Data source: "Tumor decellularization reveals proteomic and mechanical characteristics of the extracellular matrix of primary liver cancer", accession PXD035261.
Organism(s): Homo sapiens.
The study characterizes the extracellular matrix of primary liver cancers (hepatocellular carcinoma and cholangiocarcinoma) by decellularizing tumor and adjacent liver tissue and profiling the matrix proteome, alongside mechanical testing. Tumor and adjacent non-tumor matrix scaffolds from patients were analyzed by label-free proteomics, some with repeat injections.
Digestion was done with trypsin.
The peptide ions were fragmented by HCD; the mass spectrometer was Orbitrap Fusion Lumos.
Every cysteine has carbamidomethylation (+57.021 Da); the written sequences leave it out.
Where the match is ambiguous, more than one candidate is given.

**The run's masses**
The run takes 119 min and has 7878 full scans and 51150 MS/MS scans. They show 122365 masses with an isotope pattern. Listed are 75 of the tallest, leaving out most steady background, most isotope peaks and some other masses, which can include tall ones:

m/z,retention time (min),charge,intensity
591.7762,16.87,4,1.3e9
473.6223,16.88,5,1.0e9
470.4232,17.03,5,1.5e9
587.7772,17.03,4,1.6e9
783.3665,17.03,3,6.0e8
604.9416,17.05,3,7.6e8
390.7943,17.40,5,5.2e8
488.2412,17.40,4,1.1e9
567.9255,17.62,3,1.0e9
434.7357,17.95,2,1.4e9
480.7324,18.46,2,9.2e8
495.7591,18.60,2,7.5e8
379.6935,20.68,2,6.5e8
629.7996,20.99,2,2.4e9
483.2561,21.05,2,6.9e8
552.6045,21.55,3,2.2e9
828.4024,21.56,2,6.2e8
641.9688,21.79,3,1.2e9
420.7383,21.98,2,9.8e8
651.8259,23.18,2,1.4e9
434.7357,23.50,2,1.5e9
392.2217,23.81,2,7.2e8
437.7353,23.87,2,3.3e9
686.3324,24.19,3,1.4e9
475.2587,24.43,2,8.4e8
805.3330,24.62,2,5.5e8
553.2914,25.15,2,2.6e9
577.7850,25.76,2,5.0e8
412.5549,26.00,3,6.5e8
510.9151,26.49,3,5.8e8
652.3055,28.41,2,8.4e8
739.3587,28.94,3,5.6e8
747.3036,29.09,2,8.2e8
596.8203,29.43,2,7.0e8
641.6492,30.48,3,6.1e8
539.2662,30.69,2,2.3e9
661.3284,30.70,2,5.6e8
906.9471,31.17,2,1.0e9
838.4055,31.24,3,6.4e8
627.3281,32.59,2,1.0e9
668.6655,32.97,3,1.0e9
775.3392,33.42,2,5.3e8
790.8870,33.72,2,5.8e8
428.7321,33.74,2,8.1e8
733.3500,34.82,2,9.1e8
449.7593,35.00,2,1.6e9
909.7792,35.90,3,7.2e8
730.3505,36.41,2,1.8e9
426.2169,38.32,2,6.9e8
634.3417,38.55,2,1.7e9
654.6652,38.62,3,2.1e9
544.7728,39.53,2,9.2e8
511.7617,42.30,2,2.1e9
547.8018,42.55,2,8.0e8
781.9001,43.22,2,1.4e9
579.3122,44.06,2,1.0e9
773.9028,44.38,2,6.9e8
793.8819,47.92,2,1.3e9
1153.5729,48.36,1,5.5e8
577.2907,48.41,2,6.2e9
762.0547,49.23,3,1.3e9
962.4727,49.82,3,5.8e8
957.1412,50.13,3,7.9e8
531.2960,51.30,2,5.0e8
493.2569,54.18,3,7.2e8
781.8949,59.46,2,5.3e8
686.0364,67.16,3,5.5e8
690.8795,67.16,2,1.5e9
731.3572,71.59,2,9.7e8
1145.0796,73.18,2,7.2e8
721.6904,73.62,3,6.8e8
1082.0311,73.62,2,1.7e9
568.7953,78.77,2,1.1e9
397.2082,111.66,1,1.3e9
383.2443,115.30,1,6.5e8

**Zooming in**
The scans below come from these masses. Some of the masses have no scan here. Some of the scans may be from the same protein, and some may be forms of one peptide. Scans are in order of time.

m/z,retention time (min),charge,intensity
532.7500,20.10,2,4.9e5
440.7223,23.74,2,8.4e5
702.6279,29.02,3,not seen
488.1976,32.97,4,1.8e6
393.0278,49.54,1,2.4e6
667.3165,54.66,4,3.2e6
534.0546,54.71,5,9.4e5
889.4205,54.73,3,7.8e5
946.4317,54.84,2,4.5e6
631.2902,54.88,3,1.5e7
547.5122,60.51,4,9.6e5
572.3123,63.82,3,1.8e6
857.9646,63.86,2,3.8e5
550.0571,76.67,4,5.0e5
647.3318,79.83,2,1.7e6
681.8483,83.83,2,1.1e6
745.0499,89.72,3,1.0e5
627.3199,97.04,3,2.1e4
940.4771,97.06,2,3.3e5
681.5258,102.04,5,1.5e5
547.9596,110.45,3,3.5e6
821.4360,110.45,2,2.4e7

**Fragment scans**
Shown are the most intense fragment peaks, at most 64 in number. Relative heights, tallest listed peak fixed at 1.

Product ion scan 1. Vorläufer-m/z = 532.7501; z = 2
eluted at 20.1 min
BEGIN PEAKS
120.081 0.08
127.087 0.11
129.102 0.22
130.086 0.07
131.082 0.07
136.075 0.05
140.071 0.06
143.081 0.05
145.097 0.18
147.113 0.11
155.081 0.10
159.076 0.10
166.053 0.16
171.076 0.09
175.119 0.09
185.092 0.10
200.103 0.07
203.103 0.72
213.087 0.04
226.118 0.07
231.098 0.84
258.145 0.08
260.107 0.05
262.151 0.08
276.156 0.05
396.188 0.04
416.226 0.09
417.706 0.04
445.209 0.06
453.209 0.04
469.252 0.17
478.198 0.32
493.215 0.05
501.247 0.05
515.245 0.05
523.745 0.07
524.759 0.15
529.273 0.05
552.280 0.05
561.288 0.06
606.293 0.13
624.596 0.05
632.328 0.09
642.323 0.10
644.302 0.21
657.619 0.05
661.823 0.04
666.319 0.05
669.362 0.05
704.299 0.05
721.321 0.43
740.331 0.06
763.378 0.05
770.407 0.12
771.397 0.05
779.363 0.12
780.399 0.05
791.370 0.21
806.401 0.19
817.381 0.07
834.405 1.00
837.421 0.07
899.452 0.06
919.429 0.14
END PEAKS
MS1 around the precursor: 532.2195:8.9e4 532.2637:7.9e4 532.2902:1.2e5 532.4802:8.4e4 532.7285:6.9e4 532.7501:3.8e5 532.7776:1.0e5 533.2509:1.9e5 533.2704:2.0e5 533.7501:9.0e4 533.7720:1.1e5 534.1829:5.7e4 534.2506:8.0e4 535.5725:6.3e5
Labelled peaks: 166.053: y1 +M[+15.9949], 478.198: y4 +PSQ, 606.293: y5 +K, 721.321: y6 +D, 834.405: y7 +I, 417.706: y7++, 231.098: b2 +TE, 771.397: b7, 899.452: b8 +Q, 704.299: y6-NH3, 770.407: y7-CH4SO, 817.381: y7-NH3, 213.087: b2-H2O, 203.103: a2, 523.745: precursor-H2O++, 185.092: PS internal
Best match: TEIDKPSQM[+15.9949] [very strong, 99%]

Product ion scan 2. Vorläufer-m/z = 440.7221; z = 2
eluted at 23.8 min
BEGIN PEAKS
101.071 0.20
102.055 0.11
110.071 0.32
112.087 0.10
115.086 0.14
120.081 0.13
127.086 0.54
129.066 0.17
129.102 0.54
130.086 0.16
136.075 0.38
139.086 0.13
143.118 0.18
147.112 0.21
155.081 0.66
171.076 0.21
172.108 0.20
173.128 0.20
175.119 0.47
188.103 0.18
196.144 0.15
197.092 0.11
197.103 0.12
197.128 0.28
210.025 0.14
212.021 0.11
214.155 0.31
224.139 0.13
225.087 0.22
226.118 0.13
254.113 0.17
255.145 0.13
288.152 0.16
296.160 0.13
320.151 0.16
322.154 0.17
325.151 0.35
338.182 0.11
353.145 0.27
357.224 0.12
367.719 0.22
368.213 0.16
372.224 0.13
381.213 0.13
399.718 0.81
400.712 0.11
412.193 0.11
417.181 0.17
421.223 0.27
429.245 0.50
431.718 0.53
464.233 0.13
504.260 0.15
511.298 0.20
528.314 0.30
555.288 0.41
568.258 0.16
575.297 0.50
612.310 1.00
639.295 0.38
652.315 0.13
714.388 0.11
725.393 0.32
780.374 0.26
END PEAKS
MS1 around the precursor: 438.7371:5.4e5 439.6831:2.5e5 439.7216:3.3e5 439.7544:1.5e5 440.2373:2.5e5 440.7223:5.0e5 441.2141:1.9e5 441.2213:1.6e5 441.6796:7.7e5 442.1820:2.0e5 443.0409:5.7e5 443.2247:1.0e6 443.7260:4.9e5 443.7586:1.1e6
Labelled peaks: 175.119: y1 +R, 322.154: y2 +M[+15.9949], 421.223: y3 +V, 568.258: y4 +M[+15.9949], 639.295: y5 +A, 320.151: y5++, 357.224: y3-CH4SO, 504.260: y4-CH4SO, 575.297: y5-CH4SO, 288.152: y5-CH4SO++, 224.139: b2-H2O, 296.160: b3-NH3, 101.071: a1, 214.155: a2, 431.718: precursor-H2O++, 112.087: imm(R-NH3)
Best match: QLAM[+15.9949]VM[+15.9949]R [very strong, 99%]

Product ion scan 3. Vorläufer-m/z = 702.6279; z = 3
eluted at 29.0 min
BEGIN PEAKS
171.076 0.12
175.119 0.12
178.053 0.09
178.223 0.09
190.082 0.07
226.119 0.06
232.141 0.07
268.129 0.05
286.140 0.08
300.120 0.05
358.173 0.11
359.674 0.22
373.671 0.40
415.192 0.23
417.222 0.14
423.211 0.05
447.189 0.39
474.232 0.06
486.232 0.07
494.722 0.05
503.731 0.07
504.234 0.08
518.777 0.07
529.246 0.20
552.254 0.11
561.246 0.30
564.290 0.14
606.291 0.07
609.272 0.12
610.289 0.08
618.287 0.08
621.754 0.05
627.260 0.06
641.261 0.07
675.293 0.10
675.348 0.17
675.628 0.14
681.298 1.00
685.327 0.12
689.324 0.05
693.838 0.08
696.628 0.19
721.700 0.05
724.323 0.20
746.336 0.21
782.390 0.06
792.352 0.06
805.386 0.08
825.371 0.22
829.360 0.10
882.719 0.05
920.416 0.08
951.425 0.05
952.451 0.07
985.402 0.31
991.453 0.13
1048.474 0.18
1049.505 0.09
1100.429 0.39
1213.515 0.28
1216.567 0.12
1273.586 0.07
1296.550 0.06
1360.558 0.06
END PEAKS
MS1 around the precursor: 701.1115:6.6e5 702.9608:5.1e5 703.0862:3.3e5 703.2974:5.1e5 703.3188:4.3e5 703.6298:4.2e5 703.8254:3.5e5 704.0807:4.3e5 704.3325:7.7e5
Labelled peaks: 175.119: y1 +R, 232.141: y2 +G, 417.222: y4 +GQ, 564.290: y5 +F, 724.323: y6 +C, 825.371: y7 +T, 985.402: y8 +C, 1100.429: y9 +N[+0.9840], 1213.515: y10 +L, 1360.558: y11 +M[+15.9949], 423.211: b3 +RHE, 552.254: b4 +E, 609.272: b5 +G, 746.336: b6 +H, 373.671: b6++, 447.189: b7++ +M[+15.9949], 503.731: b8++ +L, 561.246: b9++ +N[+0.9840], 641.261: b10++ +C, 1296.550: y11-CH4SO, 494.722: b8-H2O++, 681.298: precursor-CH4SO+++, 696.628: precursor-H2O+++, 504.234: b8++ isotope
Best match: RHEEGHM[+15.9949]LN[+0.9840]CTCFGQGR [very strong, 99%]

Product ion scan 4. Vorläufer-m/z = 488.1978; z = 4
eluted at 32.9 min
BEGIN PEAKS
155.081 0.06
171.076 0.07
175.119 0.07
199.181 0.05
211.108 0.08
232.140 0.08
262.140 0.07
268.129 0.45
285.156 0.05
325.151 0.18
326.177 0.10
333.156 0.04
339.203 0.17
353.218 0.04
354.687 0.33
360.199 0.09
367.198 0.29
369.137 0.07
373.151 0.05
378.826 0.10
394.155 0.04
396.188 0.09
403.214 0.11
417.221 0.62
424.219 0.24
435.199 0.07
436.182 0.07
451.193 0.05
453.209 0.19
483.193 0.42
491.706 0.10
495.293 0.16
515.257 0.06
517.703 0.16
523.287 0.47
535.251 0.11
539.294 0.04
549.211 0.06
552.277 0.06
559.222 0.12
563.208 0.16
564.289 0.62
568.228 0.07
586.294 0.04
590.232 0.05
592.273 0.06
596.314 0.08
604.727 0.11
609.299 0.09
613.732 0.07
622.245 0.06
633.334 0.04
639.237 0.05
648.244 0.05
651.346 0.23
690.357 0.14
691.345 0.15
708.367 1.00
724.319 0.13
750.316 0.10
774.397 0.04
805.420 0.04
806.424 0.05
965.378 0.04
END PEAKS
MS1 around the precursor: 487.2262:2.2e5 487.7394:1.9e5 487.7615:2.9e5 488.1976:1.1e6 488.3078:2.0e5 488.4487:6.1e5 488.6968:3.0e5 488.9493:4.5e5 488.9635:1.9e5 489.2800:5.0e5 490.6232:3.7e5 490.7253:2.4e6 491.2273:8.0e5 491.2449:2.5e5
Compared with scan 3, the neutral mass is about 156.10 Da lighter. The peaks in common include scan 3's y1, y2, y4, y5 and y6. Shifted by that mass, divided by the ion's charge: scan 3's b6 to 590.232 (b5 here), b7++ to 369.137 (b6++ here), b9++ to 483.193 (b8++ here), b10++ to 563.208 (b9++ here).
Labelled peaks: 175.119: y1 +R, 232.140: y2 +G, 360.199: y3 +Q, 417.221: y4 +G, 564.289: y5 +F, 724.319: y6 +C, 590.232: b5, 369.137: b6++ +M[+15.9949], 965.378: b8 +LN[+0.9840], 483.193: b8++, 563.208: b9++ +C, 613.732: b10++ +T, 604.727: b10-H2O++, 333.156: FGQ internal
Best match: HEEGHM[+15.9949]LN[+0.9840]CTCFGQGR [strong, 95%]

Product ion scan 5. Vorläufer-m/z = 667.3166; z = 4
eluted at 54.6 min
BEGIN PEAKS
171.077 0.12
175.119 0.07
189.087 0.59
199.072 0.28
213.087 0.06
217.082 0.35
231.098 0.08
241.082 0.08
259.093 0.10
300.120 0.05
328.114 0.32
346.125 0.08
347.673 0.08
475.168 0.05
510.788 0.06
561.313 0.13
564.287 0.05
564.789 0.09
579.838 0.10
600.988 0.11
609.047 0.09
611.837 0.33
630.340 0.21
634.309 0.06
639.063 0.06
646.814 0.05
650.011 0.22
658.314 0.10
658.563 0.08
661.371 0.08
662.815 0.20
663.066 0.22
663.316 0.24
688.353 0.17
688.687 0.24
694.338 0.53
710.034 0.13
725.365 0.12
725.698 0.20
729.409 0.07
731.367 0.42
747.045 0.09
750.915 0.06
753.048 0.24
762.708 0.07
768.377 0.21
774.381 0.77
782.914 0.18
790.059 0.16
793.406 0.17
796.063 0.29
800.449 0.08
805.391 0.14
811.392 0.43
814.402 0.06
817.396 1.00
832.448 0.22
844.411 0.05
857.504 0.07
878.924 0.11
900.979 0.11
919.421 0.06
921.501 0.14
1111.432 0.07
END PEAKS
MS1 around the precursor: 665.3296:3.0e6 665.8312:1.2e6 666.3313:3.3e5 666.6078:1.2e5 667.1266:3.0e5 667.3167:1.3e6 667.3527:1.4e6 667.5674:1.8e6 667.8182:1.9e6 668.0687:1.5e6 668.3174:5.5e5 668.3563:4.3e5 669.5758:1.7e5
Labelled peaks: 175.119: y1 +R, 694.338: y5, 347.673: y5++, 793.406: y6 +V, 921.501: y7 +K, 510.788: y8++ +V, 561.313: y9++ +T, 611.837: y10++ +T, 661.371: y11++ +V, 782.914: y13++ +DQ, 832.448: y14++ +V, 900.979: y15++ +H, 600.988: y15+++, 650.011: y16+++ +F, 688.353: y17+++ +D, 731.367: y18+++ +E, 774.381: y19+++ +E, 817.396: y20+++ +E, 217.082: b2 +DT, 346.125: b3 +E, 475.168: b4 +E, 658.314: b17+++, 630.340: y5-CH4SO, 729.409: y6-CH4SO, 857.504: y7-CH4SO, 579.838: y10-CH4SO++, 750.915: y13-CH4SO++, 800.449: y14-CH4SO++, 199.072: b2-H2O, 328.114: b3-H2O, 189.087: a2, 662.815: precursor-H2O++++, 663.066: precursor-NH3++++, 213.087: TE-H2O internal, 231.098: TE internal, 241.082: EE-H2O internal, 259.093: EE internal, 663.316: precursor-NH3++++ isotope, 688.687: y17+++ isotope
Best match: DTEEEDFHVDQVTTVKVPM[+15.9949]M[+15.9949]KR [very strong, 99%]

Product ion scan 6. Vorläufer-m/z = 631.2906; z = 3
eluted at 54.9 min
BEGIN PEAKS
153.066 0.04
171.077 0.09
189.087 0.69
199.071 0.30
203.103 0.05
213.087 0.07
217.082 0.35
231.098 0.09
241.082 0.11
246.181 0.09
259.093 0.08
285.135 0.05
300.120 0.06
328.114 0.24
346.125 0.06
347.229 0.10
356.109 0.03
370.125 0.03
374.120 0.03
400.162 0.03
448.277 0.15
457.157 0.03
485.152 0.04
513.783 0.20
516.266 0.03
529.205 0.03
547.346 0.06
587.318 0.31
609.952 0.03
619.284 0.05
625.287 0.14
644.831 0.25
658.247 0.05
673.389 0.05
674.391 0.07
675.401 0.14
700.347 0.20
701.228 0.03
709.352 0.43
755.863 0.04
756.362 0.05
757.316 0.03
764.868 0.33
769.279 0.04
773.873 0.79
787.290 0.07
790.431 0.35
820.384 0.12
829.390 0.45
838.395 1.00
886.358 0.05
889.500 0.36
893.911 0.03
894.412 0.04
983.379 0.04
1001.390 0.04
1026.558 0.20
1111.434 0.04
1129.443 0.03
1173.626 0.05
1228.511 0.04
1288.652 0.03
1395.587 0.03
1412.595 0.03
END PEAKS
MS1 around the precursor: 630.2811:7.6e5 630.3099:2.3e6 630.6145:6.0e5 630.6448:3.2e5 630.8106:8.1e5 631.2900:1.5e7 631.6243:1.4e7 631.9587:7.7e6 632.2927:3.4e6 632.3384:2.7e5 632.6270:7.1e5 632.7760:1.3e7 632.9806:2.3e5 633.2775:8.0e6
Against scan 5, this peptide measures about 774.39 Da lighter. Shared peaks include scan 5's b2 and b3. Moved by the same mass, divided by the ion's charge: that scan's y15++ to 513.783 (y9++ here).
Labelled peaks: 246.181: y2 +VK, 347.229: y3 +T, 448.277: y4 +T, 547.346: y5 +V, 675.401: y6 +Q, 790.431: y7 +D, 889.500: y8 +V, 1026.558: y9 +H, 513.783: y9++, 1173.626: y10 +F, 587.318: y10++, 1288.652: y11 +D, 644.831: y11++, 709.352: y12++ +E, 773.873: y13++ +E, 838.395: y14++ +E, 217.082: b2 +DT, 346.125: b3 +E, 700.347: y12-H2O++, 764.868: y13-H2O++, 829.390: y14-H2O++, 199.071: b2-H2O, 328.114: b3-H2O, 457.157: b4-H2O, 701.228: b6-H2O, 189.087: a2, 625.287: precursor-H2O+++, 203.103: TT internal, 213.087: TE-H2O internal, 231.098: TE internal, 241.082: EE-H2O internal, 259.093: EE internal, 285.135: FH internal, 356.109: EED-H2O internal, 374.120: EED internal, 400.162: DFH internal, 529.205: EDFH internal
Best match: DTEEEDFHVDQVTTVK [very strong, 99%]

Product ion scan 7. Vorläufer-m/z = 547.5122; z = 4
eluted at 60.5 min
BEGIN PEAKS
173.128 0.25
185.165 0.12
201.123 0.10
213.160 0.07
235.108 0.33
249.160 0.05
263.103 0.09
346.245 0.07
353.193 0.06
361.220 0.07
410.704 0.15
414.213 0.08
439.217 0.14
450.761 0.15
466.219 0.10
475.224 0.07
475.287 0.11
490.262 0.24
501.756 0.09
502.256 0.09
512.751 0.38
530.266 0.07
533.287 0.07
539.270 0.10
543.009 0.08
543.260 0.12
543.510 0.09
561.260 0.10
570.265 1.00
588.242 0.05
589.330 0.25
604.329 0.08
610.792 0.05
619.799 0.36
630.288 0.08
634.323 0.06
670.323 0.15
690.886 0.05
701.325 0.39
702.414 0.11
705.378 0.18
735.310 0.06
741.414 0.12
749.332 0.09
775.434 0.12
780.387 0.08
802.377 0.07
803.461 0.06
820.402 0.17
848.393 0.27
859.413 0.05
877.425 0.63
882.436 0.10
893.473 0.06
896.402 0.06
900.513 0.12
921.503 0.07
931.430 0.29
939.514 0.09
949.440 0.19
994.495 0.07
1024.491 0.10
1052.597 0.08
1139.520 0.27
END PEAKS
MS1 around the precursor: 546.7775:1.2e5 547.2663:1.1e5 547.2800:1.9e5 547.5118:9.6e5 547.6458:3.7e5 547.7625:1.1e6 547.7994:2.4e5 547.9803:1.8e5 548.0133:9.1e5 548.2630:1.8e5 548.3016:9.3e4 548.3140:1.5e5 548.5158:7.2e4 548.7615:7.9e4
Labelled peaks: 346.245: y3 +AKK, 475.287: y4 +E, 604.329: y5 +E, 705.378: y6 +T, 353.193: y6++, 820.402: y7 +D, 410.704: y7++, 877.425: y8 +G, 439.217: y8++, 1024.491: y9 +F, 512.751: y9++, 1139.520: y10 +N[+0.9840], 570.265: y10++, 619.799: y11++ +V, 670.323: y12++ +T, 414.213: b3 +LYH, 630.288: b5 +SE, 701.325: b6 +A, 848.393: b7 +F, 949.440: b8 +T, 475.224: b8++, 859.413: y8-H2O, 561.260: y10-H2O++, 610.792: y11-H2O++, 931.430: b8-H2O, 466.219: b8-H2O++, 249.160: a2, 543.009: precursor-H2O++++, 543.260: precursor-NH3++++, 173.128: TV-CO internal, 201.123: TV internal, 235.108: N[+0.9840]F-CO internal, 263.103: N[+0.9840]F internal, 543.510: precursor-NH3++++ isotope
Best match: LYHSEAFTVN[+0.9840]FGDTEEAKK [very strong, 99%]

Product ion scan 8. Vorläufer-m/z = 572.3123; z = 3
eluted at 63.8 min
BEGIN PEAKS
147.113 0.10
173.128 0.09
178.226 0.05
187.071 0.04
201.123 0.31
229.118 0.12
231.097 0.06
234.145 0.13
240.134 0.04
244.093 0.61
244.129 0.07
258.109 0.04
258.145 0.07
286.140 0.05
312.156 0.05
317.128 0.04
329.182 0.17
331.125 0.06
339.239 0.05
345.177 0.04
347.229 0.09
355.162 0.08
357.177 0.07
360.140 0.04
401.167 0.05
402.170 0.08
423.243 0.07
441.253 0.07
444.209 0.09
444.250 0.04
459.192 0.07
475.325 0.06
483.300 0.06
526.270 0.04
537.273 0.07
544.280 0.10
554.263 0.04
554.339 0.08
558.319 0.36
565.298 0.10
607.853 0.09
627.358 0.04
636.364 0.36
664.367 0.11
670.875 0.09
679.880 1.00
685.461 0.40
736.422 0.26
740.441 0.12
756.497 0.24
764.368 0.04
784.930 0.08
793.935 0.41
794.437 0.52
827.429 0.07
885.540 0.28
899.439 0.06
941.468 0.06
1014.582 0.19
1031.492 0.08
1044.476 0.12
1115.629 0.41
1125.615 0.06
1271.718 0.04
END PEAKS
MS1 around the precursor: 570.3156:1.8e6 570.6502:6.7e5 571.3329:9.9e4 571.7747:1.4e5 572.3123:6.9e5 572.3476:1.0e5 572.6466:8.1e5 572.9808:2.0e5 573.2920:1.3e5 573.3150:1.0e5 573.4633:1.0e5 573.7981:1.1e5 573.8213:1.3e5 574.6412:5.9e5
Labelled peaks: 147.113: y1 +K, 234.145: y2 +S, 347.229: y3 +L, 475.325: y4 +K, 685.461: y6 +PL, 756.497: y7 +A, 885.540: y8 +E, 1014.582: y9 +E, 1115.629: y10 +T, 558.319: y10++, 607.853: y11++ +V, 1271.718: y12 +G, 636.364: y12++, 679.880: y13++ +S, 736.422: y14++ +L, 793.935: y15++ +D, 244.093: b3 +GAD, 357.177: b4 +L, 444.209: b5 +S, 627.358: y12-H2O++, 670.875: y13-H2O++, 784.930: y15-H2O++, 329.182: a4, 173.128: LS-CO internal, 187.071: AD internal, 201.123: LS internal, 229.118: DL internal, 231.097: TE internal, 240.134: LSG-H2O internal, 244.129: SGV internal, 258.145: LSG internal, 339.239: PLK internal, 345.177: SGVT internal, 360.140: TEE internal, 794.437: y15++ isotope
Best match: GADLSGVTEEAPLKLSK [very strong, 99%]

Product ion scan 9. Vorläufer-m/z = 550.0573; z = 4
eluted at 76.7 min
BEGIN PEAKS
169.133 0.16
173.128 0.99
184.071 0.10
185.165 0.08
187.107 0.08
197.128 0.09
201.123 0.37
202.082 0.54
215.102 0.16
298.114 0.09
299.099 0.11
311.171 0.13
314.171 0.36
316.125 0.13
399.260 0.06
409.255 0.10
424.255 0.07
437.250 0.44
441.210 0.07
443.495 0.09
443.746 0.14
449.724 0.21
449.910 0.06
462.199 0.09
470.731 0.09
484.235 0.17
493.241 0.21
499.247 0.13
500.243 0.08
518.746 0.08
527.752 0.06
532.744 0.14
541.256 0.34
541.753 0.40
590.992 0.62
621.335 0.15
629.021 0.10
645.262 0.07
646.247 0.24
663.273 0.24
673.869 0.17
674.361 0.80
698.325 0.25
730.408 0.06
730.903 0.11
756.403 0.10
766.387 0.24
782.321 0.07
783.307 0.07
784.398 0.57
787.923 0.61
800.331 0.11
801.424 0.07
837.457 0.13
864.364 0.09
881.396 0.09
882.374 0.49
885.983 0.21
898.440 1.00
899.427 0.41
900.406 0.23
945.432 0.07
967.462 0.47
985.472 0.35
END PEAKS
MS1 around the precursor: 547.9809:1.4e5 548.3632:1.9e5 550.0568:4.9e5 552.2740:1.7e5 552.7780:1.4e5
Labelled peaks: 673.869: y12++, 730.408: y13++ +L, 787.923: y14++ +N[+0.9840], 837.457: y15++ +V, 885.983: y16++ +P, 590.992: y16+++, 215.102: b2 +VD, 314.171: b3 +V, 187.107: a2
Best match: VDVIPVN[+0.9840]LPGEHGQRLPISR [weak, 45%]; VDVIPVNLPGEHGQ[+0.9840]RLPISR [weak, 40%]
These differ only in where the modification sits.

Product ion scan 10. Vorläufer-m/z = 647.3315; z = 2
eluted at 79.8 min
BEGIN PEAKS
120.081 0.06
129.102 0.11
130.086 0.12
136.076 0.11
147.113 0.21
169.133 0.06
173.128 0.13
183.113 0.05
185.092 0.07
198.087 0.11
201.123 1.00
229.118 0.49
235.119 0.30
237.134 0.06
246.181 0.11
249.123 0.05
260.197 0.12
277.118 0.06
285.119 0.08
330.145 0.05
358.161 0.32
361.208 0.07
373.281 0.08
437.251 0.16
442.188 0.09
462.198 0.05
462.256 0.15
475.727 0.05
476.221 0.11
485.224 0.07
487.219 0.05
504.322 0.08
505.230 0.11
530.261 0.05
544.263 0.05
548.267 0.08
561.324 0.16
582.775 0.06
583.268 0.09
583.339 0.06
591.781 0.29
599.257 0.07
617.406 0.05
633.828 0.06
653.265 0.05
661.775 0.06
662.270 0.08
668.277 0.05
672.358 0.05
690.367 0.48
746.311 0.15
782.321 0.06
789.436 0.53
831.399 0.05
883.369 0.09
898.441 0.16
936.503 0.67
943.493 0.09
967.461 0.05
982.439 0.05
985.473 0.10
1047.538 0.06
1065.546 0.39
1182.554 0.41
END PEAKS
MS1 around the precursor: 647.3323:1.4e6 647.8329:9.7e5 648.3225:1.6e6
Labelled peaks: 147.113: y1 +K, 246.181: y2 +V, 361.208: y3 +D, 462.256: y4 +T, 561.324: y5 +V, 690.367: y6 +E, 789.436: y7 +V, 936.503: y8 +F, 1065.546: y9 +Q[+0.9840], 229.118: b2 +DL, 358.161: b3 +Q[+0.9840], 505.230: b4 +F, 129.102: y1-H2O, 130.086: y1-NH3, 672.358: y6-H2O, 1047.538: y9-H2O, 487.219: b4-H2O, 201.123: a2, 249.123: Q[+0.9840]F-CO internal, 277.118: Q[+0.9840]F internal, 120.081: imm(F)
Best match: DLQ[+0.9840]FVEVTDVK [very strong, 99%]

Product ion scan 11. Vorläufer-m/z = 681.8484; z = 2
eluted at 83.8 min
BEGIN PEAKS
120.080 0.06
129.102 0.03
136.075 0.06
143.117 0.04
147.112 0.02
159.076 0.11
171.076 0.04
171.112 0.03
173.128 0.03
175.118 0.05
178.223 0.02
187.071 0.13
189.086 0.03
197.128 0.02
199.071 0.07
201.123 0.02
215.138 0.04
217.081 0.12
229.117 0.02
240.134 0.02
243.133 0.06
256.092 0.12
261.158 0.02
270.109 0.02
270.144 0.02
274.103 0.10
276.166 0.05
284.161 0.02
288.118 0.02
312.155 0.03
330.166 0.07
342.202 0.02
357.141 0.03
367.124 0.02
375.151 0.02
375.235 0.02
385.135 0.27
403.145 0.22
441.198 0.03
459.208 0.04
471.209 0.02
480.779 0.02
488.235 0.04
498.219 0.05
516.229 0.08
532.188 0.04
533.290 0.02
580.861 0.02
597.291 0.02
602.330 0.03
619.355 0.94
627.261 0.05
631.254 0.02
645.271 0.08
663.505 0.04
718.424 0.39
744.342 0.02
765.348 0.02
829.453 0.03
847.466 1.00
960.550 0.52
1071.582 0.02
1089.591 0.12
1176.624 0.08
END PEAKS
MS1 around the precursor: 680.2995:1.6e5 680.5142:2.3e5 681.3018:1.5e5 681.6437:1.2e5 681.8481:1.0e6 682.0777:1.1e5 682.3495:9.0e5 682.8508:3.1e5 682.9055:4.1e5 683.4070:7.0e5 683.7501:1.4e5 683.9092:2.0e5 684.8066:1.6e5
Labelled peaks: 175.118: y1 +R, 276.166: y2 +T, 375.235: y3 +V, 619.355: y5 +PF, 718.424: y6 +V, 847.466: y7 +E, 960.550: y8 +I, 480.779: y8++, 1089.591: y9 +E, 1176.624: y10 +S, 187.071: b2 +N[+0.9840]A, 274.103: b3 +S, 403.145: b4 +E, 516.229: b5 +I, 645.271: b6 +E, 744.342: b7 +V, 602.330: y5-NH3, 829.453: y7-H2O, 1071.582: y9-H2O, 256.092: b3-H2O, 385.135: b4-H2O, 498.219: b5-H2O, 627.261: b6-H2O, 159.076: a2, 375.151: a4, 488.235: a5, 173.128: VT-CO internal, 189.086: SE-CO internal, 197.128: VP internal, 199.071: SE-H2O internal, 201.123: VT internal, 215.138: EI-CO internal, 217.081: SE internal, 229.117: EV internal, 243.133: EI internal, 270.109: ASE-H2O internal, 288.118: ASE internal, 312.155: SEI-H2O internal, 330.166: SEI internal, 342.202: IEV internal, 459.208: SEIE internal, 120.080: imm(F)
Best match: N[+0.9840]ASEIEVPFVTR [very strong, 99%]

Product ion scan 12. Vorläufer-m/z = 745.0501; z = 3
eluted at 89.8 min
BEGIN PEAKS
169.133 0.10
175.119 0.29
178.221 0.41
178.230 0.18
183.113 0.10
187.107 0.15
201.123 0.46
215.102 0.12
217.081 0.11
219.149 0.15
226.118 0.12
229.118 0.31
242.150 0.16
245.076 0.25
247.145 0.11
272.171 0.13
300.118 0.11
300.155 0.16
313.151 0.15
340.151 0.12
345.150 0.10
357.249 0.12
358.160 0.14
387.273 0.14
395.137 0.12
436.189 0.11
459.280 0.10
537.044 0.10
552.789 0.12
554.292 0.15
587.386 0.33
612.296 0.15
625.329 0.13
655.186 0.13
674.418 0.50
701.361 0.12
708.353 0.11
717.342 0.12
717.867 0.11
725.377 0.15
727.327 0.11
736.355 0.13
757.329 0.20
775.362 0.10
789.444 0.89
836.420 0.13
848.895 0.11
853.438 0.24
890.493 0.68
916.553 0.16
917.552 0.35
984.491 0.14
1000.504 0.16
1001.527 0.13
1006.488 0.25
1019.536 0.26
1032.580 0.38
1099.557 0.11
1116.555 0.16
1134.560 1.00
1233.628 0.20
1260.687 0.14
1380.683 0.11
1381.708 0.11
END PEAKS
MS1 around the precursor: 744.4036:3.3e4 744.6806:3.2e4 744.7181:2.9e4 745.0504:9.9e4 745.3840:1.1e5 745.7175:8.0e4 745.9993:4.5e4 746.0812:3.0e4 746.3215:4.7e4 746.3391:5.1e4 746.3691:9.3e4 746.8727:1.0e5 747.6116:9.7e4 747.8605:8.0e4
Labelled peaks: 175.119: y1 +R, 387.273: y3 +LV, 587.386: y5 +TV, 674.418: y6 +S, 789.444: y7 +D, 890.493: y8 +T, 1019.536: y9 +E, 1134.560: y10 +N[+0.9840], 1233.628: y11 +V, 229.118: b2 +LD, 300.155: b3 +A, 612.296: b6 +PTN, 725.377: b7 +L, 853.438: b8 +Q, 1000.504: b9 +F, 1001.527: y9-H2O, 1116.555: y10-H2O, 708.353: b7-NH3, 836.420: b8-NH3, 201.123: a2, 187.107: VN[+0.9840]-CO internal, 215.102: VN[+0.9840] internal, 217.081: TD internal, 219.149: FV-CO internal, 242.150: LQ internal, 245.076: N[+0.9840]E internal, 247.145: FV internal, 313.151: PTN internal, 554.292: PTNLQ internal, 701.361: PTNLQF internal
Best match: LDAPTNLQFVN[+0.9840]ETDSTVLVR [very strong, 99%]

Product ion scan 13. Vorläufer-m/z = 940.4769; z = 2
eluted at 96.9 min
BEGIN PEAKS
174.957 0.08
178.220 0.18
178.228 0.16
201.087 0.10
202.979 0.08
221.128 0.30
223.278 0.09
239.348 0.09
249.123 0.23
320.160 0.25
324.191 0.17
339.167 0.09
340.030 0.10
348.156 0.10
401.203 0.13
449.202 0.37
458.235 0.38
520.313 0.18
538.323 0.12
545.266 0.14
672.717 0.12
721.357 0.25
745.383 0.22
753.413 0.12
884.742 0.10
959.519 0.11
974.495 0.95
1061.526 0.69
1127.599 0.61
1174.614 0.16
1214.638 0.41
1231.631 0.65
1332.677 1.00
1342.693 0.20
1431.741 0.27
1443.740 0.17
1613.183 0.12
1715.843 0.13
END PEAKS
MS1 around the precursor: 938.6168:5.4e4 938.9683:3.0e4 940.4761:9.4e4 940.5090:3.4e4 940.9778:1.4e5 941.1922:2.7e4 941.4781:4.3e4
Labelled peaks: 721.357: y5, 974.495: y8 +PGV, 1061.526: y9 +S, 1174.614: y10 +L, 1231.631: y11 +G, 1332.677: y12 +T, 1431.741: y13 +V, 249.123: b2 +TF, 320.160: b3 +A, 449.202: b4 +E, 221.128: a2, 201.087: AE internal, 348.156: FAE internal, 401.203: AEVT internal
Best match: TFAEVTGLSPGVTYYFK [very strong, 99%]

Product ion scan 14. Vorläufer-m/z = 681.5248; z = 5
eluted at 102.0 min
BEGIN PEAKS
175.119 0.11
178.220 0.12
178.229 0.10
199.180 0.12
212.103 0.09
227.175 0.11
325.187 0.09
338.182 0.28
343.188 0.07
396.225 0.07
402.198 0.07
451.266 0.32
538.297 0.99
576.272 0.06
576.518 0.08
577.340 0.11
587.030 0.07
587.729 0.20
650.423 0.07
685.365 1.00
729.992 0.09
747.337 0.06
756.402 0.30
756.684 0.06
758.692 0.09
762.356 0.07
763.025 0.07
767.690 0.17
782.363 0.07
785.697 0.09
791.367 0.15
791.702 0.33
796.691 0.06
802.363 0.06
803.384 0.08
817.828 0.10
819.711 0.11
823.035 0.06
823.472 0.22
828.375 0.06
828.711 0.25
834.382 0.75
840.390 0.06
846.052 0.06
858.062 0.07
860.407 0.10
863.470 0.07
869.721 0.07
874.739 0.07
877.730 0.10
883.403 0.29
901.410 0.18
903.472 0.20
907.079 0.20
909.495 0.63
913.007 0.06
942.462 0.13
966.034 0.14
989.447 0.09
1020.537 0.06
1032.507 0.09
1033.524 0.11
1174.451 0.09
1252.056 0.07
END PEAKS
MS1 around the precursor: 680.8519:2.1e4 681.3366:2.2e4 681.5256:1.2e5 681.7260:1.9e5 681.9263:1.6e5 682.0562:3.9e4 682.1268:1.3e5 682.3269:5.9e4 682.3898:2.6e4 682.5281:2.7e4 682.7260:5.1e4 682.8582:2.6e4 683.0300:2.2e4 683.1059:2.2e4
Labelled peaks: 175.119: y1 +R, 338.182: y2 +Y, 451.266: y3 +L, 538.297: y4 +S, 685.365: y5 +F, 343.188: y5++, 756.402: y6 +A, 903.472: y7 +F, 1032.507: y8 +E, 1174.451: b10, 587.729: b10++, 817.828: b14++, 729.992: b19+++, 767.690: b20+++ +L, 791.367: b21+++ +A, 834.382: b22+++ +E, 883.403: b23+++ +F, 907.079: b24+++ +A, 212.103: PN internal, 325.187: PNL internal, 396.225: PNLA internal, 791.702: b21+++ isotope
Best match: TDTSHHDQDHPTFN[+0.9840]KITPNLAEFAFSLYR [moderate, 65%]; TDTSHHDQDHPTFNKITPN[+0.9840]LAEFAFSLYR [very weak, 15%]
These differ only in where the modification sits.

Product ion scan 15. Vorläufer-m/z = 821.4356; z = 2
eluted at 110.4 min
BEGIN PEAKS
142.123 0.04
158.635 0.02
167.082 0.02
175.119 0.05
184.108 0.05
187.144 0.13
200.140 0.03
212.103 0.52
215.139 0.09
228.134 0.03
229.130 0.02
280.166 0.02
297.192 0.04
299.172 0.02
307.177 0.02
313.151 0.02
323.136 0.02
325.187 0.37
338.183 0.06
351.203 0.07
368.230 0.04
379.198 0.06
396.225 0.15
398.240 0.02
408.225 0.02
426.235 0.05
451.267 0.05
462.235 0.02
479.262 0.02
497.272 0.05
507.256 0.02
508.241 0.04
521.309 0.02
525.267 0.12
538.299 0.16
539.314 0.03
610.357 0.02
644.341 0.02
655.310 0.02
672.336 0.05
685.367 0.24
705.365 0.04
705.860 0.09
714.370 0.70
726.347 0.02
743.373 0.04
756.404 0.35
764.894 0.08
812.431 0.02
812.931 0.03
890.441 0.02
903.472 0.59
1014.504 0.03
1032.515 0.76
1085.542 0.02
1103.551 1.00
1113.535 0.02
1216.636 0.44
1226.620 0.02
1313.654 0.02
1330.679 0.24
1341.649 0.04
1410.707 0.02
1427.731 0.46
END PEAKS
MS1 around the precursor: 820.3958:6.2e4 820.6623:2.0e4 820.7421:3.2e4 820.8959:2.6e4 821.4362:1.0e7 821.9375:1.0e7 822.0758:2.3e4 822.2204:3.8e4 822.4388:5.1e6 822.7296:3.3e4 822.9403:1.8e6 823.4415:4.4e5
Labelled peaks: 175.119: y1 +R, 338.183: y2 +Y, 451.267: y3 +L, 538.299: y4 +S, 685.367: y5 +F, 756.404: y6 +A, 903.472: y7 +F, 1032.515: y8 +E, 1103.551: y9 +A, 1216.636: y10 +L, 1330.679: y11 +N, 1427.731: y12 +P, 714.370: y12++, 764.894: y13++ +T, 215.139: b2 +IT, 426.235: b4 +PN, 539.314: b5 +L, 610.357: b6 +A, 1014.504: y8-H2O, 1085.542: y9-H2O, 1313.654: y11-NH3, 1410.707: y12-NH3, 705.365: y12-H2O++, 705.860: y12-NH3++, 408.225: b4-H2O, 521.309: b5-H2O, 187.144: a2, 398.240: a4, 812.431: precursor-H2O++, 184.108: PN-CO internal, 200.140: NL-CO internal, 212.103: PN internal, 228.134: NL internal, 299.172: NLA internal, 313.151: TPN internal, 325.187: PNL internal, 396.225: PNLA internal, 525.267: PNLAE internal, 672.336: PNLAEF internal, 812.931: precursor-H2O++ isotope
Best match: ITPNLAEFAFSLYR [very strong, 99%]

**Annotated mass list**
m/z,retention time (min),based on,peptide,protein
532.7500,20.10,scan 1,TEIDKPSQM[+15.9949],FN1
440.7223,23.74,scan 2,QLAM[+15.9949]VM[+15.9949]R,SERPINE2
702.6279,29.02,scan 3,RHEEGHM[+15.9949]LN[+0.9840]CTCFGQGR,FN1
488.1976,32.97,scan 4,HEEGHM[+15.9949]LN[+0.9840]CTCFGQGR,FN1
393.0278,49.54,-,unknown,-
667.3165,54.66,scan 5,DTEEEDFHVDQVTTVKVPM[+15.9949]M[+15.9949]KR,SERPINA1
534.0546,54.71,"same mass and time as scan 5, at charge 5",DTEEEDFHVDQVTTVKVPM[+15.9949]M[+15.9949]KR,SERPINA1
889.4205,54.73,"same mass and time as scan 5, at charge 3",DTEEEDFHVDQVTTVKVPM[+15.9949]M[+15.9949]KR,SERPINA1
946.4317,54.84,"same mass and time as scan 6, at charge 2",DTEEEDFHVDQVTTVK,SERPINA1
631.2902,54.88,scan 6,DTEEEDFHVDQVTTVK,SERPINA1
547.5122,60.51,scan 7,LYHSEAFTVN[+0.9840]FGDTEEAKK,SERPINA1
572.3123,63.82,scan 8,GADLSGVTEEAPLKLSK,SERPINA1
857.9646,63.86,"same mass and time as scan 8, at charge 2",GADLSGVTEEAPLKLSK,SERPINA1
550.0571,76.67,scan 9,VDVIPVN[+0.9840]LPGEHGQRLPISR (only a guess),"FN1, if the peptide is right"
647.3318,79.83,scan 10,DLQ[+0.9840]FVEVTDVK,FN1
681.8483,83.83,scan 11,N[+0.9840]ASEIEVPFVTR,SERPINE2
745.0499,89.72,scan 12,LDAPTNLQFVN[+0.9840]ETDSTVLVR,FN1
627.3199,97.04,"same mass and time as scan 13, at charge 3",TFAEVTGLSPGVTYYFK,FN1
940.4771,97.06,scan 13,TFAEVTGLSPGVTYYFK,FN1
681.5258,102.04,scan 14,TDTSHHDQDHPTFN[+0.9840]KITPNLAEFAFSLYR (site uncertain),SERPINA1
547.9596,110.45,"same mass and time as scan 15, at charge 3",ITPNLAEFAFSLYR,SERPINA1
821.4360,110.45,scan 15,ITPNLAEFAFSLYR,SERPINA1

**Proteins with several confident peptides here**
- Scans 1, 3, 4, 10, 12 and 13: 6 peptides of Fibronectin (FN1, P02751). These scans cover residues 534-550, 912-922, 960-976, 997-1016 and 1631-1639 of its 2477 residues. Scan 9 may belong here too.
- Scans 2 and 11: 2 peptides of Glia-derived nexin (SERPINE2, P07093). These scans cover residues 76-82 and 118-129 of its 398 residues.
- Scans 5, 6, 7, 8, 14 and 15: 6 peptides of Alpha-1-antitrypsin (SERPINA1, P01009). These scans cover residues 35-63, 161-179, 226-247 and 339-355 of its 418 residues.